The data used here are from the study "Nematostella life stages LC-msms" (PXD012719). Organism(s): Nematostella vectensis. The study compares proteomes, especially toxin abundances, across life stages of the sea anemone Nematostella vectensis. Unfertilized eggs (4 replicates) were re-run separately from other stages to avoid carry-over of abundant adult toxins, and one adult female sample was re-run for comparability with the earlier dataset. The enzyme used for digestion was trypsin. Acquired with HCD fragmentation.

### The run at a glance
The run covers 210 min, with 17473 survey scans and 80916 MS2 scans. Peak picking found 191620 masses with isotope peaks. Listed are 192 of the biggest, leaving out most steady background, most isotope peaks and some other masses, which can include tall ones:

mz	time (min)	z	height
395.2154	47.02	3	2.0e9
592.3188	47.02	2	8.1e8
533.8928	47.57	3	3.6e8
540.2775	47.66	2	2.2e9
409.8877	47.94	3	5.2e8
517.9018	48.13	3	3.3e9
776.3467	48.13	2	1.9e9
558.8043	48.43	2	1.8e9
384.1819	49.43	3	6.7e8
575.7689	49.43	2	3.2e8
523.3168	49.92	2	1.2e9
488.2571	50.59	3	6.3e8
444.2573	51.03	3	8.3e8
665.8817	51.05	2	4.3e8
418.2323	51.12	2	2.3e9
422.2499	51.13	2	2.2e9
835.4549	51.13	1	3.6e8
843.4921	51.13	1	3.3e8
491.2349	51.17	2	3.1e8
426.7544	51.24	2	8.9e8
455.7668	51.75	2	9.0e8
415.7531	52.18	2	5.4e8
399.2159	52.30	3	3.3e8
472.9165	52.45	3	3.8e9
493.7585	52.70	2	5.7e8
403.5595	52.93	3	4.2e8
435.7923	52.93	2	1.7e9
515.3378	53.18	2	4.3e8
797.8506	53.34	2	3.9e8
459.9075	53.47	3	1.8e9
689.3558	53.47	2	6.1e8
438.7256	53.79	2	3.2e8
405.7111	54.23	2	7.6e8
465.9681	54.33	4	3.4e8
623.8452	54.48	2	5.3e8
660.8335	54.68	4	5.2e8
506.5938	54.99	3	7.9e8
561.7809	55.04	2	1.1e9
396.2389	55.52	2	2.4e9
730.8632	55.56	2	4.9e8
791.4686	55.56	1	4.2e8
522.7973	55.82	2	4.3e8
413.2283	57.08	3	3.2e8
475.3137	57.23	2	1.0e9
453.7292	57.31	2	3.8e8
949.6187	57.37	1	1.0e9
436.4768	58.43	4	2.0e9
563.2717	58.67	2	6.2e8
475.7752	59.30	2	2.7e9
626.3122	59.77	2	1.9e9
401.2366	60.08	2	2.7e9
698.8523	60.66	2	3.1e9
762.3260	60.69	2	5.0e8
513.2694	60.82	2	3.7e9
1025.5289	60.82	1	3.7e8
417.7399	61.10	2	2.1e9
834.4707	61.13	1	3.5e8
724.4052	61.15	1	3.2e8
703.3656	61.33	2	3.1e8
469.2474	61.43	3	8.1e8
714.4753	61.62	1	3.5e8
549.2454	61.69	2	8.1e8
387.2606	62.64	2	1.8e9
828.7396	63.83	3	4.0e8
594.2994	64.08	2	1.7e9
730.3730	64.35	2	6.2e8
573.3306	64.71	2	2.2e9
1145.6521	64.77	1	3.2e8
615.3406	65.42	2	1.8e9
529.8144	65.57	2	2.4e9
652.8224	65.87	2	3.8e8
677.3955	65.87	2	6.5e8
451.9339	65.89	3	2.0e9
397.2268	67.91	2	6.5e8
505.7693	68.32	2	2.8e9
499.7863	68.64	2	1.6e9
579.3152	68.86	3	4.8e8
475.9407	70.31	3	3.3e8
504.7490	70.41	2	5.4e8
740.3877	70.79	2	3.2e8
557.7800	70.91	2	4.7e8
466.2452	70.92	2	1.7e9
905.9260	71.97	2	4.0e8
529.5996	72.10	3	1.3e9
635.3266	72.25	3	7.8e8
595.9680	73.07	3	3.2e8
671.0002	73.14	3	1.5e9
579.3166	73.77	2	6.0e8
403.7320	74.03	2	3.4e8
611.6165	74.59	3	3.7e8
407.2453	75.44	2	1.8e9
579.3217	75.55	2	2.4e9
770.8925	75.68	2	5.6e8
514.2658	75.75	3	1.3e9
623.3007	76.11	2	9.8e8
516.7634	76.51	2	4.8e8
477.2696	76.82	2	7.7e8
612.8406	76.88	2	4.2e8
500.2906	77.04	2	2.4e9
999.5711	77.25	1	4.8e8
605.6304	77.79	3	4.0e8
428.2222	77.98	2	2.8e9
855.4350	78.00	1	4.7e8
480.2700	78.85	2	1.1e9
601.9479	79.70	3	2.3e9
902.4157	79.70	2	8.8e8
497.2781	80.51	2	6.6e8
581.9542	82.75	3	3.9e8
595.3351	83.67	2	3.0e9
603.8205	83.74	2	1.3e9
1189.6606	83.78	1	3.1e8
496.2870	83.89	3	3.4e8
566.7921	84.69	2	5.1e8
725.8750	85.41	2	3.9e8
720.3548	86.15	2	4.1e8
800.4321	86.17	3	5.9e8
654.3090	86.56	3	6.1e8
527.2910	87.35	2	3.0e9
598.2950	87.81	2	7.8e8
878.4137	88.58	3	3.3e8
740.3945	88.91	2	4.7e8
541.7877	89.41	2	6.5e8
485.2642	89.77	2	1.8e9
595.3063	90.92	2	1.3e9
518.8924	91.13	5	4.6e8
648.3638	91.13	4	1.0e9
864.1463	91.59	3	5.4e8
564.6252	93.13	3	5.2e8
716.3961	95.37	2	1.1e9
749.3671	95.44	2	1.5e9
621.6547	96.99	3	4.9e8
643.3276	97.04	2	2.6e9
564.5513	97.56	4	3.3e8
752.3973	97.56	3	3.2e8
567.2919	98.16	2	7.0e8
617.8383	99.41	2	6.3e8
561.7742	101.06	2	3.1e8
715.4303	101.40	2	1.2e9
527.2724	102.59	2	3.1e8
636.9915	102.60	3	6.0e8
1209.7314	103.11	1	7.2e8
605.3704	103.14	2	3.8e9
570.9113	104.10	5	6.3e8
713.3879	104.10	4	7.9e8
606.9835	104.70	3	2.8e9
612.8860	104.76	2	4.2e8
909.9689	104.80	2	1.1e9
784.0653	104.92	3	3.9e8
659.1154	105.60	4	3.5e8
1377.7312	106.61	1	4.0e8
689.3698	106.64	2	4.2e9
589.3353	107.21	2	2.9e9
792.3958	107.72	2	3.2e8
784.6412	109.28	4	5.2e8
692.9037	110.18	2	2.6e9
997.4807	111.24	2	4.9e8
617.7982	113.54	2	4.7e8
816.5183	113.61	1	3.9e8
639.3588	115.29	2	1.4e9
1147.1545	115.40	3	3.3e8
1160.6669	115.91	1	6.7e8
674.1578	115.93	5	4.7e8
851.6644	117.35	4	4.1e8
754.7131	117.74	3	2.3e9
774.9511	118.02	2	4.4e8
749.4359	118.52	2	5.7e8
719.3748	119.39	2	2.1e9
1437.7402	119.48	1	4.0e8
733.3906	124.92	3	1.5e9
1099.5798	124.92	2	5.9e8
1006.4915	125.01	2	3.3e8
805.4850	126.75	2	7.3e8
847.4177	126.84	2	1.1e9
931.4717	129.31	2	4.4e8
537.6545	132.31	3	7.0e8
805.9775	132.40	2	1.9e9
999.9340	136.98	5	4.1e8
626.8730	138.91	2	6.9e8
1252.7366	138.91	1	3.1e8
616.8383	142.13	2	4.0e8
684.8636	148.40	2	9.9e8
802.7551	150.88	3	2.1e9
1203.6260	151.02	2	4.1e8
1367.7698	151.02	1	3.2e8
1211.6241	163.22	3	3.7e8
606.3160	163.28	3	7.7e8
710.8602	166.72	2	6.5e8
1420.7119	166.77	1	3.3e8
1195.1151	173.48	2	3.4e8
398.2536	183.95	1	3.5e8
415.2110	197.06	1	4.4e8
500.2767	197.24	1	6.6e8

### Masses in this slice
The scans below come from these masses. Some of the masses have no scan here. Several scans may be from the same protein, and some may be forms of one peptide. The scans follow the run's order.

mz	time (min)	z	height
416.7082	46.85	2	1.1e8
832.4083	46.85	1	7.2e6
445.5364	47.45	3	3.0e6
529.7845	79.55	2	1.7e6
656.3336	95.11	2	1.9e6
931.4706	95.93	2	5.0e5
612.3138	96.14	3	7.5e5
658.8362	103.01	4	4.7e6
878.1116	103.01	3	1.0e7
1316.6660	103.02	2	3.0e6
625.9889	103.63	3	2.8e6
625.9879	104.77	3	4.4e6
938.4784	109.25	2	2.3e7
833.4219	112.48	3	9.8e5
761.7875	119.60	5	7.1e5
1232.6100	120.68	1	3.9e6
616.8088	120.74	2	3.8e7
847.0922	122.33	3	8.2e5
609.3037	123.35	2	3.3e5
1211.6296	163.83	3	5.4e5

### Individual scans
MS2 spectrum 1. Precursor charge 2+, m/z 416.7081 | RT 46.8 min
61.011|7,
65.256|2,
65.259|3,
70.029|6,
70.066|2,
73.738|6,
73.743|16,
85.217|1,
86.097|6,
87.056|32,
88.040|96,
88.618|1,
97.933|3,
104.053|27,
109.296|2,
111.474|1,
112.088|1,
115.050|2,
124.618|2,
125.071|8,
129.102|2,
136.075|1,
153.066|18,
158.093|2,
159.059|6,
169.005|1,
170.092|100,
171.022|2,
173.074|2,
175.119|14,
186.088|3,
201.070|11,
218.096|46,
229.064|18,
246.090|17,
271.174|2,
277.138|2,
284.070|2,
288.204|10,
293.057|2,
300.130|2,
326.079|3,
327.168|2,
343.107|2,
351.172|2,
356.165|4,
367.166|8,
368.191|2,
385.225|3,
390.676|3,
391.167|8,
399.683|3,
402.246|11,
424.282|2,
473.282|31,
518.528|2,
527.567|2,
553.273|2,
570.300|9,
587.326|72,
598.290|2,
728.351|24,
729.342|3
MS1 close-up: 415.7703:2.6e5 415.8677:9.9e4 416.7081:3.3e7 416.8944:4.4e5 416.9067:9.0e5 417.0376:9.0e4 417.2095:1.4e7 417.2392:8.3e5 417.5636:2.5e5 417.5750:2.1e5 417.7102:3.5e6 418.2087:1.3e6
Top candidate: NMNANLR
How sure: high, 99%
Not ruled out: n/a
Matched peaks:
y5 587.326
a2 218.096
a1 87.056
y4 473.282
imm(M) 104.053
b2-NH3 229.064
b2 246.090
y1 175.119
y3 402.246
y2 288.204
y5-NH3 570.300
imm(L/I) 86.097
int NA 186.088
y1-NH3 158.093
int NAN 300.130
y2-NH3 271.174
y6-NH3^2+ 351.172
b3-NH3 343.107
imm(R-NH3) 112.088

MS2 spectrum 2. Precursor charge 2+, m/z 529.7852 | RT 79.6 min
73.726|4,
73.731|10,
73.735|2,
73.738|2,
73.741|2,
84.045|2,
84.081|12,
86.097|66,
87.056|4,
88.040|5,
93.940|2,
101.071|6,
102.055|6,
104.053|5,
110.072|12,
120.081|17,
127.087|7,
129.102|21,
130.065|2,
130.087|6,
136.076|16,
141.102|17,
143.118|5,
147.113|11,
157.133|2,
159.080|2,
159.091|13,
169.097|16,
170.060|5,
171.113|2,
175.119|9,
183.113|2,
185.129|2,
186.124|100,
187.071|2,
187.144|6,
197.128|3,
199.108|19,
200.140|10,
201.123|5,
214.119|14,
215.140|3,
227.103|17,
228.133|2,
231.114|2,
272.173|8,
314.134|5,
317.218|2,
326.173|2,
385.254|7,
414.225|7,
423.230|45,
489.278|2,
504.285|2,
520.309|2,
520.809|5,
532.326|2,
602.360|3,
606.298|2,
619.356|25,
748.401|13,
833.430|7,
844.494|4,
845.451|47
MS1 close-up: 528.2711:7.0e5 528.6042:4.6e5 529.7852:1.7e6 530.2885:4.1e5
Top candidate: NVPESFLPR
How sure: high, 99%
Not ruled out: n/a
Matched peaks:
a2 186.124
imm(L/I) 86.097
y7 845.451
y7^2+ 423.230
y5 619.356
int PE-CO 199.108
int PE 227.103
imm(F) 120.081
b2 214.119
y6 748.401
y1 175.119
y2 272.173
y7-H2O^2+ 414.225
y3 385.254
imm(E) 102.055
int PES 314.134
a1 87.056
int VP 197.128
y4 532.326
imm(E-H2O) 84.045
int VPE 326.173

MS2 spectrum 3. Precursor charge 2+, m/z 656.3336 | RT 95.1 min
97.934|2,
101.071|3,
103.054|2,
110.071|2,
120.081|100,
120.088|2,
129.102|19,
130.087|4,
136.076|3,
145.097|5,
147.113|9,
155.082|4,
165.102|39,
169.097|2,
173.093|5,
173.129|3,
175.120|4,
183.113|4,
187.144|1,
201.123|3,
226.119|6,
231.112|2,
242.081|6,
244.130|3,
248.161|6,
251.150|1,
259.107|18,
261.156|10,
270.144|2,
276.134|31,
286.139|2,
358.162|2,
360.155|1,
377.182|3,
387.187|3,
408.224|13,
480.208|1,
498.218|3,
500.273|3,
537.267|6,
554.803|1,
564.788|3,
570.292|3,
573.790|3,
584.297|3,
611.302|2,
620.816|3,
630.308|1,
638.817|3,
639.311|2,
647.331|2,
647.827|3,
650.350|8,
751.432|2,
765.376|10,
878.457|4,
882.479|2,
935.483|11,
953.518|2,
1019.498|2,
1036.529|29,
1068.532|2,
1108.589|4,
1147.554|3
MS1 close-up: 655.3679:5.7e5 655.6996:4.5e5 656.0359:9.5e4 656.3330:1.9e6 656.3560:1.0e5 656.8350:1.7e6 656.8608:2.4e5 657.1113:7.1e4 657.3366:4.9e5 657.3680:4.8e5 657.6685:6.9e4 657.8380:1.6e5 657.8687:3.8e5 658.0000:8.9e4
Top candidate: FQTGLDLEFNK
How sure: high, 99%
Not ruled out: n/a
Matched peaks:
imm(F) 120.081
b2 276.134
y9 1036.529
y1-H2O 129.102
b2-NH3 259.107
y3 408.224
y8 935.483
y2 261.156
y6 765.376
y1 147.113
y5 650.350
y4 537.267
y1-NH3 130.087
y7 878.457
b3 377.182
imm(Q) 101.071
int TGLD 387.187
y10-H2O^2+ 573.790
y2-NH3 244.130
parent-H2O^2+ iso1 647.827
y9-NH3 1019.498
parent-H2O^2+ 647.331
int DLE 358.162
int GLD 286.139
b3-NH3 360.155

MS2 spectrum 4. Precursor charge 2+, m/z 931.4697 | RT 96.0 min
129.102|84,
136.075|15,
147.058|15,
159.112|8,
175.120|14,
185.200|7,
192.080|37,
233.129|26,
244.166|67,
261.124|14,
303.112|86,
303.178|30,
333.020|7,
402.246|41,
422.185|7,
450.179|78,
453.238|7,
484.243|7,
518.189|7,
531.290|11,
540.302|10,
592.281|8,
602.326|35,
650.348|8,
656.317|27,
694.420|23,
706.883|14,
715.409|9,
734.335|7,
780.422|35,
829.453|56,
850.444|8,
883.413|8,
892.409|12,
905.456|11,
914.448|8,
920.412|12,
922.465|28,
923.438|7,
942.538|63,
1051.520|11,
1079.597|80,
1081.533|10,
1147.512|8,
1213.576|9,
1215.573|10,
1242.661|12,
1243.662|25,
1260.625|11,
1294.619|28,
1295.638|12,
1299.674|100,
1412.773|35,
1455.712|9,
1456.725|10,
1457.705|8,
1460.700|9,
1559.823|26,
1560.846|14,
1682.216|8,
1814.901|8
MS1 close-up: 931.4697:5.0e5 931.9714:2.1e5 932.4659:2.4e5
Top candidate: [Carbamyl]-MQFLGYHLNIAEVGAR
How sure: medium, 80%
Not ruled out: n/a
Matched peaks:
y12 1299.674
b2 303.112
y10 1079.597
b3 450.179
y9 942.538
y8 829.453
y4 402.246
y6 602.326
y13 1412.773
y14^2+ 780.422
y3 303.178
parent-H2O^2+ 922.465
y14 1559.823
imm(Y) 136.075
a1 147.058
y13^2+ 706.883
y1 175.120
a7 892.409
b7 920.412
y11 1242.661
b10 1260.625
y5 531.290
y10^2+ 540.302
y7 715.409
b12 1460.700
y12^2+ 650.348
a3 422.185

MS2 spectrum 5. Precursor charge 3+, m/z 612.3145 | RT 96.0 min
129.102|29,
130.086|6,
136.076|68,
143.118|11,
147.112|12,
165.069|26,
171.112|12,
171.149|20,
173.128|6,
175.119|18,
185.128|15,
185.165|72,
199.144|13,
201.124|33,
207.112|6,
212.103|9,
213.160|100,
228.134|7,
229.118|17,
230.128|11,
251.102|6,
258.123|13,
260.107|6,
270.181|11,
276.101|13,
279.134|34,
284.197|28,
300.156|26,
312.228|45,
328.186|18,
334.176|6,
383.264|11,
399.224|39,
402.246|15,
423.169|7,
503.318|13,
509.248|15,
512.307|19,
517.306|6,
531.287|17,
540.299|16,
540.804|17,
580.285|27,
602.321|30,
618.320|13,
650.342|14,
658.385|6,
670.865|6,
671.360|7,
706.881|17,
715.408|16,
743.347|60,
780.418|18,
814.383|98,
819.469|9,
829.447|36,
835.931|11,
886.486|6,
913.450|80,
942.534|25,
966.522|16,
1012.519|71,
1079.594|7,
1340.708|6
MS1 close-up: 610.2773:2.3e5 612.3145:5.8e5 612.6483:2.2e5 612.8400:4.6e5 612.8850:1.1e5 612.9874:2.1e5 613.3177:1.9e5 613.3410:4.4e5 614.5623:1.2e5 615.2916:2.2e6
Top candidate: M[Oxidation]QFLGYHLNIAEVGAR
How sure: high, 99%
Not ruled out: n/a
Matched peaks:
imm(Y) 136.076
y8 829.447
y6 602.321
int AEV 300.156
y9 942.534
y14^2+ 780.418
y1 175.119
y5 531.287
y10^2+ iso1 540.804
y13^2+ 706.881
y7 715.408
y10^2+ 540.299
y4 402.246
y12^2+ 650.342
b2 276.101
y15-NH3^2+ 835.931
b2-CH4SO 212.103
int VGA 228.134
b3 423.169
y10 1079.594
int LGY 334.176

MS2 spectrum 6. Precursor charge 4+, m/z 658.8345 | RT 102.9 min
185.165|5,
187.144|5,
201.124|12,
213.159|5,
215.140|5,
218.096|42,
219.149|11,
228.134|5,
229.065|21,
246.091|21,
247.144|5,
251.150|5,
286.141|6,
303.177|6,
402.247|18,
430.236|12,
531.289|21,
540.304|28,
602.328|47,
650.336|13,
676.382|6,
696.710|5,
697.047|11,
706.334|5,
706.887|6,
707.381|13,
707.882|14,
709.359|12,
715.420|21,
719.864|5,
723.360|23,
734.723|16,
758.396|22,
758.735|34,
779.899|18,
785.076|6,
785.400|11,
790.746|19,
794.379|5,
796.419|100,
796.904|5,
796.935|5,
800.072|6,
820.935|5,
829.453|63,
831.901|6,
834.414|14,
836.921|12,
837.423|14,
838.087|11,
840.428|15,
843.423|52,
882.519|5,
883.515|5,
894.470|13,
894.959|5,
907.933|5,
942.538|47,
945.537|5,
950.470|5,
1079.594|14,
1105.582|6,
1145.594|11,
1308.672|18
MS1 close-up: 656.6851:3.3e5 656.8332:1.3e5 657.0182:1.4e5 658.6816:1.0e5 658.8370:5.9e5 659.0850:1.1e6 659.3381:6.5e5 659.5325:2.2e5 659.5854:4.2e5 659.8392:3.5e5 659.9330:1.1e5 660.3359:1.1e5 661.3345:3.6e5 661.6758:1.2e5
Relative to scan 5, this peptide measures about 797.39 Da heavier. The peaks in common include that scan's y6, y7, y8, y9, y10, y10^2+, y12^2+ and y13^2+.
Top candidate: NMNANLRMQFLGYHLNIAEVGAR
How sure: high, 99%
Not ruled out: n/a
Matched peaks:
y21^3+ 796.419
y8 829.453
y6 602.328
y9 942.538
a2 218.096
y20^3+ iso1 758.735
y10^2+ 540.304
y20^3+ 758.396
b2 246.091
b2-NH3 229.065
y7 715.420
y5 531.289
y4 402.247
y19^3+ 734.723
y10 1079.594
y12^2+ 650.336
y18^3+ iso1 697.047
y3 303.177
int EVG 286.141
y13^2+ 706.887
b16-H2O^2+ 950.470
int HL 251.150
y18^3+ 696.710
int NL 228.134

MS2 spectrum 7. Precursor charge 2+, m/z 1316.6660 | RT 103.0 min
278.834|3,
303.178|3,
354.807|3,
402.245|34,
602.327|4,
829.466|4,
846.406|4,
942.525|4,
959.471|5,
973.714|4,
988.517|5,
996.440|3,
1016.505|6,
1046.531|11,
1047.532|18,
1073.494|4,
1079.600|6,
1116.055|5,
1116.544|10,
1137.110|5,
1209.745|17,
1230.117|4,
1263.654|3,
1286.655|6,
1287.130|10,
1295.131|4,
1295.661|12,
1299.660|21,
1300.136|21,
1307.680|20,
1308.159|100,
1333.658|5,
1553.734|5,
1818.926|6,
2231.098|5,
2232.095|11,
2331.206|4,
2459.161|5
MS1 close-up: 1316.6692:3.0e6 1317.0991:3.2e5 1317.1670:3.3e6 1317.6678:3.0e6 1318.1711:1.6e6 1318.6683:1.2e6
The same neutral mass as scan 6, in a different charge state and at about the same time. The peaks in common include that scan's y3, y4, y6, y8, y9 and y10.
Top candidate: NMNANLRMQFLGYHLNIAEVGAR
How sure: high, 99%
Not ruled out: n/a
Matched peaks:
parent-NH3^2+ 1308.159
y4 402.245
y12 1299.660
parent-H2O^2+ 1307.680
b19 iso1 2232.095
y16 1818.926
y10 1079.600
b13 1553.734
b19^2+ 1116.055
b16^2+ 959.471
b19 2231.098
b11 1333.658
y20^2+ 1137.110
y8 829.466
y6 602.327
y9 942.525
b9 1073.494
y3 303.178

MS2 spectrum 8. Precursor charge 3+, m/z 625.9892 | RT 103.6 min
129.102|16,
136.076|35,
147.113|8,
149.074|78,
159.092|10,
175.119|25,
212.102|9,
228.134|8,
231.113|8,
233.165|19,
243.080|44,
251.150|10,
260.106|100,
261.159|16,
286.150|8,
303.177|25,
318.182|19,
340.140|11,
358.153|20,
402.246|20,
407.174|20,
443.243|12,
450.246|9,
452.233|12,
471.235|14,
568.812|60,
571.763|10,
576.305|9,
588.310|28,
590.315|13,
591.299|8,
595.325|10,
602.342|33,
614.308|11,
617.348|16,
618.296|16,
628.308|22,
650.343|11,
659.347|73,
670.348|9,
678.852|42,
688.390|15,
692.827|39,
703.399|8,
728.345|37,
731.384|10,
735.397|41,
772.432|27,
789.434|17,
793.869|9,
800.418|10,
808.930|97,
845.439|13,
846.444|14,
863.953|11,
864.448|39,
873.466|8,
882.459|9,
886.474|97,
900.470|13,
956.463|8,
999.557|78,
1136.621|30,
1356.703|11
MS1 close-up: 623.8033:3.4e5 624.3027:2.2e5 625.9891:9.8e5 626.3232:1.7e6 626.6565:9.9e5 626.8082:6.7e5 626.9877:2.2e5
Top candidate: MQFLGYHLNIAE[Carbamidomethyl]VGAR
How sure: fairly high, 90%
Not ruled out: n/a
Matched peaks:
b2 260.106
y8 886.474
y14^2+ 808.930
y9 999.557
y6 659.347
y10^2+ 568.812
b2-NH3 243.080
y12^2+ 678.852
y13^2+ 735.397
y15-NH3^2+ 864.448
imm(Y) 136.076
y10 1136.621
y5 588.310
y7 772.432
y3 303.177
y1 175.119
y4 402.246
b3 407.174
int GYH 358.153
int FL-CO 233.165
int FLG 318.182
int FL 261.159
int LGYH 471.235
y15-H2O^2+ 863.953
y12 1356.703
y11^2+ 650.343
int HL 251.150
y14-NH3^2+ 800.418
y12-NH3^2+ 670.348
int LN 228.134
y3-NH3 286.150

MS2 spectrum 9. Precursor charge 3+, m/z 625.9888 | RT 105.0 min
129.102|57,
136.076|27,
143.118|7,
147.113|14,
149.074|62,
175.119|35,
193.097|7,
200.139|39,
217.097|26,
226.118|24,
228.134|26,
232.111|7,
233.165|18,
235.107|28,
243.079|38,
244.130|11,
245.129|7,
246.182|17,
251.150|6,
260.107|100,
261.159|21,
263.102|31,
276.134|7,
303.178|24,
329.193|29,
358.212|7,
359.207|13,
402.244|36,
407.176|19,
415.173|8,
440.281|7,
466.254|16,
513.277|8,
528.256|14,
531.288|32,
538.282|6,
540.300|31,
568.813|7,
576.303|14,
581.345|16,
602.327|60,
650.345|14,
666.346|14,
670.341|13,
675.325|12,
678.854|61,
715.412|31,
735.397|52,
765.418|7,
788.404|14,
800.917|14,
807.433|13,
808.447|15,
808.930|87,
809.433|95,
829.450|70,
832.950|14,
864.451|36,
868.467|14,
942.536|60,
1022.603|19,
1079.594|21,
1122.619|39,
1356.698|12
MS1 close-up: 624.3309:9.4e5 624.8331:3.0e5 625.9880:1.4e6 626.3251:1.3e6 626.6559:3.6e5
The same precursor as scan 8. A modification may sit on another residue here, which would move the fragments between the two sites. Recurring here: that scan's y3, y4, y10^2+, y11^2+, y12, y12^2+, y13^2+ and y14^2+.
Top candidate: MQFLGYH[Carbamidomethyl]LNIAEVGAR
How sure: low, 55%
Not ruled out: n/a
Matched peaks:
b2 260.107
y14^2+ iso1 809.433
y14^2+ 808.930
y8 829.450
y12^2+ 678.854
y6 602.327
y9 942.536
y13^2+ 735.397
int LN-CO 200.139
b2-NH3 243.079
y4 402.244
y15-NH3^2+ 864.451
y1 175.119
y5 531.288
y7 715.412
imm(Y) 136.076
int LN 228.134
y3 303.178
int FL 261.159
b3 407.176
int FL-CO 233.165
y11^2+ 650.345
int LGYH[Carbamidomethyl] 528.256
y12-NH3^2+ 670.341
y12 1356.698
y5-H2O 513.277
int GYH[Carbamidomethyl] 415.173
y7^2+ 358.212
a2 232.111
int QF 276.134
y10^2+ 568.813

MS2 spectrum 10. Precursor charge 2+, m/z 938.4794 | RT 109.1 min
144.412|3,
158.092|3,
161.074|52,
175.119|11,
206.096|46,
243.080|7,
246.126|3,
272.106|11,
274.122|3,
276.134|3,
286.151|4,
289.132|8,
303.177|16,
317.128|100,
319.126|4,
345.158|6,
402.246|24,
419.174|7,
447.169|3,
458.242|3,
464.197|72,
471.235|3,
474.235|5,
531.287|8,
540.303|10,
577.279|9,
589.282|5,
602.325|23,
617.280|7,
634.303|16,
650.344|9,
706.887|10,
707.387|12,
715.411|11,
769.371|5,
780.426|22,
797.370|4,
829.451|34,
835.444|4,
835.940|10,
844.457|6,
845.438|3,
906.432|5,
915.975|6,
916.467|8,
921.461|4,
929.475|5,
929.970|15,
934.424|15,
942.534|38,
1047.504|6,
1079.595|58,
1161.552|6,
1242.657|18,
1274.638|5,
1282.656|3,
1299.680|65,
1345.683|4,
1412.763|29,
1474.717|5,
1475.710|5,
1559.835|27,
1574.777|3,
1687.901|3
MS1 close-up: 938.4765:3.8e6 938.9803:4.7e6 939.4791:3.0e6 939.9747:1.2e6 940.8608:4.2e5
Same neutral mass as scan 8, in a different charge state, but 6 min later. A modification may sit on another residue here, which would move the fragments between the two sites. Recurring here: that scan's y1, y3 and y4.
Top candidate: [Carbamidomethyl]-MQFLGYHLNIAEVGAR
How sure: medium, 80%
Not ruled out: M[Carbamidomethyl]QFLGYHLNIAEVGAR (very low, 5%)
Matched peaks for the leading candidate:
b2 317.128
b3 464.197
y12 1299.680
y10 1079.595
a1 161.074
y9 942.534
y8 829.451
y13 1412.763
y14 1559.835
y4 402.246
y6 602.325
y14^2+ 780.426
y11 1242.657
b5 634.303
y3 303.177
b7 934.424
parent-NH3^2+ 929.970
y13^2+ iso1 707.387
y7 715.411
y1 175.119
y15-NH3^2+ 835.940
y10^2+ 540.303
y13^2+ 706.887
b4 577.279
y12^2+ 650.344
a2 289.132
y5 531.287
b5-NH3 617.280
b8 1047.504
y15^2+ 844.457
b9 1161.552
b12 iso1 1475.710
parent-H2O^2+ 929.475
a7 906.432
b12 1474.717
a6 769.371
b10 1274.638
y15-H2O^2+ 835.444
b6 797.370
b11 1345.683
y3-NH3 286.151
y1-NH3 158.092
y15 1687.901
int QF 276.134
int LGYH 471.235
b3-NH3 447.169
y12-NH3 1282.656

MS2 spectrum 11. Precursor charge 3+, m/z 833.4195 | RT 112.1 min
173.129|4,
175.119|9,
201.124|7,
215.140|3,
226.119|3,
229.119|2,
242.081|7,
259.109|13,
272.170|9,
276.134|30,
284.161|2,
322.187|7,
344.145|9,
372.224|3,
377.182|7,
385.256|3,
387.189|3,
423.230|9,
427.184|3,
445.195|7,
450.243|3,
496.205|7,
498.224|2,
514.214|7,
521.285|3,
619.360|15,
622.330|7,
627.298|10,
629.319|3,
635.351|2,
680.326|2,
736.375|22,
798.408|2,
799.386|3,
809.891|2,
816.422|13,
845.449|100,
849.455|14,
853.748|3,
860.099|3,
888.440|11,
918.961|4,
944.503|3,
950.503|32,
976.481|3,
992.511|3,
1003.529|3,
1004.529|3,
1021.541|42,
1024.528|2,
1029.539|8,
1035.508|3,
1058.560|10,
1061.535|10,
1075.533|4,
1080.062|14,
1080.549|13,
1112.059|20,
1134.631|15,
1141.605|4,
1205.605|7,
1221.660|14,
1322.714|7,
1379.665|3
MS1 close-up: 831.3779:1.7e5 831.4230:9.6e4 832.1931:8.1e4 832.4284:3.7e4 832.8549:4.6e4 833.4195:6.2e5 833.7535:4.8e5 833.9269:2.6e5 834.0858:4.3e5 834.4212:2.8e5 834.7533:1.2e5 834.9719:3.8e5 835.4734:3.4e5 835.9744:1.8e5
Relative to scan 2, this peptide measures about 1439.68 Da heavier. Recurring here: scan 2's y1, y2, y3, y5, y7 and y7^2+.
Top candidate: FQTGLDLEFNKM[Oxidation]NVPESFLPR
How sure: high, 99%
Not ruled out: n/a
Matched peaks:
y7 845.449
b2 276.134
y19^2+ 1112.059
y5 619.360
y19-CH4SO^2+ 1080.062
b2-NH3 259.109
y9 1058.560
y18^2+ 1061.535
y1 175.119
y7^2+ 423.230
y2 272.170
y18-CH4SO^2+ 1029.539
y10 1205.605
b3 377.182
int LD-CO 201.124
y15^2+ 918.961
y10-CH4SO 1141.605
y16^2+ 976.481
y3 385.256
int TGLD 387.189
int LD 229.119

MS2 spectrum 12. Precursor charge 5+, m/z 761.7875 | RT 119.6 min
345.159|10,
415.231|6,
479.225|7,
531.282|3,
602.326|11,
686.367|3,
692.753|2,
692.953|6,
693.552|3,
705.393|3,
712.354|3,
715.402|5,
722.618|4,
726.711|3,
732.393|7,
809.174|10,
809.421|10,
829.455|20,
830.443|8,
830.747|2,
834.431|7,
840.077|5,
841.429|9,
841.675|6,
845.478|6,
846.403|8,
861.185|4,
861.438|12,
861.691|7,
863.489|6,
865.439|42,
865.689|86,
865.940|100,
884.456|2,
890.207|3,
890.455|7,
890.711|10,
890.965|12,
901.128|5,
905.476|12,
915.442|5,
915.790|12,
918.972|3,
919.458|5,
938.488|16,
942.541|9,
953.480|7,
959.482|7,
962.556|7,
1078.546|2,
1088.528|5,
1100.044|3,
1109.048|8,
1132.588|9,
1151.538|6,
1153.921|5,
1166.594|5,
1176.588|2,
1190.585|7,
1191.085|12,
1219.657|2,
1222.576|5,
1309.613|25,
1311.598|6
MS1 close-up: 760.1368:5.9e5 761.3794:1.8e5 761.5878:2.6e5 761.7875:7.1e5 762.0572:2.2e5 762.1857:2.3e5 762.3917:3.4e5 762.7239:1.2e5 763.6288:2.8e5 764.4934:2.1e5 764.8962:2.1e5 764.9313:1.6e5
Top candidate: MNVPESFLPRNMNANLRMQFLGYHLNIAEVGAR via the M+2 peak
How sure: very low, 35%
Not ruled out: MNVPESFLPRN[Deamidated]MNANLRMQFLGYHLNIAEVGAR via the M+1 peak (very low, 10%); MNVPESFLPRNMN[Deamidated]ANLRMQFLGYHLNIAEVGAR via the M+1 peak (very low, 10%); MNVPESFLPRNMNAN[Deamidated]LRMQFLGYHLNIAEVGAR via the M+1 peak (very low, 5%)
Matched peaks for the leading candidate:
y8 829.455
y6 602.326
b3 345.159
y9 942.541
y8^2+ 415.231
y7 715.402

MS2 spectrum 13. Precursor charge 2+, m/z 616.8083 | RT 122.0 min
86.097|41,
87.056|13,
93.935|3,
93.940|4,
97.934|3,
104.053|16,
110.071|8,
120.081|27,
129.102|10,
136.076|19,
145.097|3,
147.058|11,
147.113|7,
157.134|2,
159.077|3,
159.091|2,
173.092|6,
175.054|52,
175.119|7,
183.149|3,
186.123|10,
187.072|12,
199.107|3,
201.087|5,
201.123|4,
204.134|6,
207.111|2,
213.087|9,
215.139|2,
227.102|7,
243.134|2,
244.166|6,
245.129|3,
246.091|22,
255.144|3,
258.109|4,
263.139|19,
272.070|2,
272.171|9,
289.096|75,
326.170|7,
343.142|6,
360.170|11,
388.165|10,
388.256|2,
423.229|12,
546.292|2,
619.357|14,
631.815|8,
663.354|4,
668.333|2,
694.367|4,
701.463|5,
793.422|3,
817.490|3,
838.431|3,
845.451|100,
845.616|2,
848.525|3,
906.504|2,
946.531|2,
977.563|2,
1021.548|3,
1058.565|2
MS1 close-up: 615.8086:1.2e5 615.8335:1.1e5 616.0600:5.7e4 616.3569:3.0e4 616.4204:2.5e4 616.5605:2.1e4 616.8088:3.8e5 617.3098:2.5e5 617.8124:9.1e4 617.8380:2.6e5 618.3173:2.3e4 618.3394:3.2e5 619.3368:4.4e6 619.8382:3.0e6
Against scan 2, the neutral mass is about 174.05 Da heavier. Recurring here: scan 2's y1, y2, y5, y7 and y7^2+. Shifted by that mass: that scan's b2 to 388.165 (b3 here).
Top candidate: [Carbamyl]-MNVPESFLPR
How sure: fairly high, 90%
Not ruled out: n/a
Matched peaks:
y7 845.451
b2 289.096
b1 175.054
imm(L/I) 86.097
imm(F) 120.081
imm(M) 104.053
y5 619.357
imm(N) 87.056
y7^2+ 423.229
a3 360.170
a1 147.058
b3 388.165
y2 272.171
int VPE 326.170
y1 175.119
int PE 227.102
y2-NH3 255.144
int PE-CO 199.107
y9 1058.565
b2-NH3 272.070

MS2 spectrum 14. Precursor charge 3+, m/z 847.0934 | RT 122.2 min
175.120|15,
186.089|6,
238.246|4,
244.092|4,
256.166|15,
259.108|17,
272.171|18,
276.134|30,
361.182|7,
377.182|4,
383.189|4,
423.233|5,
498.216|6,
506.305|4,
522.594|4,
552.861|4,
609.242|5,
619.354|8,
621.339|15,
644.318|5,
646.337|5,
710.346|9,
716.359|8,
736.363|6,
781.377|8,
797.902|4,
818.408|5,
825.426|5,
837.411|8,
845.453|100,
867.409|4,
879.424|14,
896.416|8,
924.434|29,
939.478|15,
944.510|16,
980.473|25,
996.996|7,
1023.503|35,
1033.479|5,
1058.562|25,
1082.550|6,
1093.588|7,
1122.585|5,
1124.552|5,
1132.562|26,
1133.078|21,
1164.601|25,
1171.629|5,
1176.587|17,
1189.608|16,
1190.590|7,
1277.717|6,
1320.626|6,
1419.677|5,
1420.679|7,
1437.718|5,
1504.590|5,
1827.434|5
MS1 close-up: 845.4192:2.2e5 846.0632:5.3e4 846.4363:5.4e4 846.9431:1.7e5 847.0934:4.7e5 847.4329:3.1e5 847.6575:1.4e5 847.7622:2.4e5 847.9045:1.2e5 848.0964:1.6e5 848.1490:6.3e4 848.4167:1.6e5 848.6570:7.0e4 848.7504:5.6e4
Compared with scan 11, the neutral mass is about 41.02 Da heavier. Shared peaks include scan 11's b2, b3, y1, y2, y5, y7, y7^2+ and y9. Shifted by that mass, divided by the ion's charge: that scan's y15^2+ to 939.478, y16^2+ to 996.996, y19^2+ to 1132.562.
Top candidate: FQTGLDLEFNK[Carbamidomethyl]MNVPESFLPR
How sure: medium, 65%
Not ruled out: n/a
Matched peaks:
y7 845.453
b2 276.134
y19^2+ 1132.562
y9 1058.562
y2 272.171
b2-NH3 259.108
y8 944.510
y10 1189.608
y1 175.120
y15^2+ 939.478
y5 619.354
y16^2+ 996.996
y12-NH3^2+ 736.363
y13^2+ 818.408
b9-H2O 1033.479
y7^2+ 423.233
b3 377.182

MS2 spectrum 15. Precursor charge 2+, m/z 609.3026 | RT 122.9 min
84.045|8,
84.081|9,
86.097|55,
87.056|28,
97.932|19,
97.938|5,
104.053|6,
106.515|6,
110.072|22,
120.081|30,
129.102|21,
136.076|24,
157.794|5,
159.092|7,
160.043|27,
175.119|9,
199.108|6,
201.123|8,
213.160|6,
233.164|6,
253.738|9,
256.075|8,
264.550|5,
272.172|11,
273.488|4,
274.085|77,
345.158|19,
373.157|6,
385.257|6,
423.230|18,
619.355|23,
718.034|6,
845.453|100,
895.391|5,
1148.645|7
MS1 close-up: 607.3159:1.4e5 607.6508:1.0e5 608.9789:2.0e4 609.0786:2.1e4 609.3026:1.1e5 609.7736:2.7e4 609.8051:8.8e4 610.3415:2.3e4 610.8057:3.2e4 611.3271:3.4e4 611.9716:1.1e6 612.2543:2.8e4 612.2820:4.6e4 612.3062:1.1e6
Compared with scan 13, the neutral mass is about 15.01 Da lighter. Recurring here: scan 13's y1, y2, y5, y7 and y7^2+. Moved by the same mass: that scan's b1 to 160.043, b2 to 274.085, b3 to 373.157.
Top candidate: [Formyl]-MNVPESFLPR
How sure: fairly high, 85%
Not ruled out: n/a
Matched peaks:
y7 845.453
b2 274.085
imm(L/I) 86.097
imm(F) 120.081
imm(N) 87.056
b1 160.043
y5 619.355
a3 345.158
y7^2+ 423.230
y2 272.172
y1 175.119
imm(E-H2O) 84.045
b2-H2O 256.075
imm(M) 104.053
b3 373.157
y3 385.257

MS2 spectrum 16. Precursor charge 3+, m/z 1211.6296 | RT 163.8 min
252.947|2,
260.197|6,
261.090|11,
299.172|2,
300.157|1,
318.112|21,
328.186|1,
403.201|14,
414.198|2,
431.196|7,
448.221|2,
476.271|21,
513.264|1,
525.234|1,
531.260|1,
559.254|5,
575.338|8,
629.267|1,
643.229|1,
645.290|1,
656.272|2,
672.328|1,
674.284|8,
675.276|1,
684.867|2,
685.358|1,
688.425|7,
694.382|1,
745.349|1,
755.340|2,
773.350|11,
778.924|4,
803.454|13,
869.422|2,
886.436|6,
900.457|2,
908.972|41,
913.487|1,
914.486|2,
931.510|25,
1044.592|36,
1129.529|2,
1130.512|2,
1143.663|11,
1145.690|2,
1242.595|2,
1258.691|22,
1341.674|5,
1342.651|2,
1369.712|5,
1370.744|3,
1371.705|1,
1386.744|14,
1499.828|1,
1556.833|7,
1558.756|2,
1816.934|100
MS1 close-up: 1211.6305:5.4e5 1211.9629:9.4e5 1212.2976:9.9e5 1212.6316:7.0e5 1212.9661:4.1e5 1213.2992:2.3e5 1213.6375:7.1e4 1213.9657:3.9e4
Top candidate: M[Oxidation]QFLGYHLNIAEVGARMEGLQDVIQDIVSEIK
How sure: medium, 75%
Not ruled out: MQFLGYHLNIAEVGARM[Oxidation]EGLQDVIQDIVSEIK (very low, 15%)
Matched peaks for the leading candidate:
b16 1816.934
b16^2+ 908.972
y9 1044.592
y8 931.510
y11 1258.691
int MEG 318.112
y4 476.271
y12 1386.744
y7 803.454
int ME 261.090
y10 1143.663
y5 575.338
y14 1556.833
int MEGL 431.196
y6 688.425
y2 260.197
y12-NH3 1369.712
y14^2+ 778.924
y25^2+ 1370.744
int NIA 299.172
int GLQD 414.198
y8-NH3 914.486
b16-NH3^2+ 900.457
y12-H2O^2+ 684.867
b24-H2O^2+ 1342.651
y8-H2O 913.487
int DVI 328.186
y12-NH3^2+ 685.358
y13 1499.828
int AEV 300.157

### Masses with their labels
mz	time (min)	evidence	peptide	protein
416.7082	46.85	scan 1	NMNANLR	Vitellogenin (A7S177)
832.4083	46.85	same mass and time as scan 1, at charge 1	NMNANLR	Vitellogenin (A7S177)
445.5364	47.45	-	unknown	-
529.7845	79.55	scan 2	NVPESFLPR	Vitellogenin (A7S177)
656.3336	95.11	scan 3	FQTGLDLEFNK	Vitellogenin (A7S177)
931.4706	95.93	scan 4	[Carbamyl]-MQFLGYHLNIAEVGAR (uncertain)	Vitellogenin (A7S177), if the peptide is right
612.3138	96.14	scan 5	M[Oxidation]QFLGYHLNIAEVGAR	Vitellogenin (A7S177)
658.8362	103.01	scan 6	NMNANLRMQFLGYHLNIAEVGAR	Vitellogenin (A7S177)
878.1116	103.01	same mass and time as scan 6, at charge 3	NMNANLRMQFLGYHLNIAEVGAR	Vitellogenin (A7S177)
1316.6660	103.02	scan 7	NMNANLRMQFLGYHLNIAEVGAR	Vitellogenin (A7S177)
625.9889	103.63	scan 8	MQFLGYHLNIAE[Carbamidomethyl]VGAR	Vitellogenin (A7S177)
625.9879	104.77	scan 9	MQFLGYH[Carbamidomethyl]LNIAEVGAR (uncertain)	Vitellogenin (A7S177), if the peptide is right
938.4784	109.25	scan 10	[Carbamidomethyl]-MQFLGYHLNIAEVGAR (site uncertain)	Vitellogenin (A7S177)
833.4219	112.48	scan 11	FQTGLDLEFNKM[Oxidation]NVPESFLPR	Vitellogenin (A7S177)
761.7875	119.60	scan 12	MNVPESFLPRNMNANLRMQFLGYHLNIAEVGAR via the M+2 peak (only a guess)	Vitellogenin (A7S177), if the peptide is right
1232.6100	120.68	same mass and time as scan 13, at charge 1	[Carbamyl]-MNVPESFLPR	Vitellogenin (A7S177)
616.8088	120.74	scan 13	[Carbamyl]-MNVPESFLPR	Vitellogenin (A7S177)
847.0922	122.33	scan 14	FQTGLDLEFNK[Carbamidomethyl]MNVPESFLPR (uncertain)	Vitellogenin (A7S177), if the peptide is right
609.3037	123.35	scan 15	[Formyl]-MNVPESFLPR	Vitellogenin (A7S177)
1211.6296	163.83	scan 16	M[Oxidation]QFLGYHLNIAEVGARMEGLQDVIQDIVSEIK (site uncertain)	Vitellogenin (A7S177)

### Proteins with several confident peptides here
- Scans 1, 2, 3, 5, 6, 7, 8, 10, 11, 13, 15 and 16: 8 peptides of Vitellogenin (NEMVEDRAFT_v1g205229, A7S177). These scans cover residues 724-783 of its 1488 residues. Scans 4, 9, 12 and 14 may belong here too.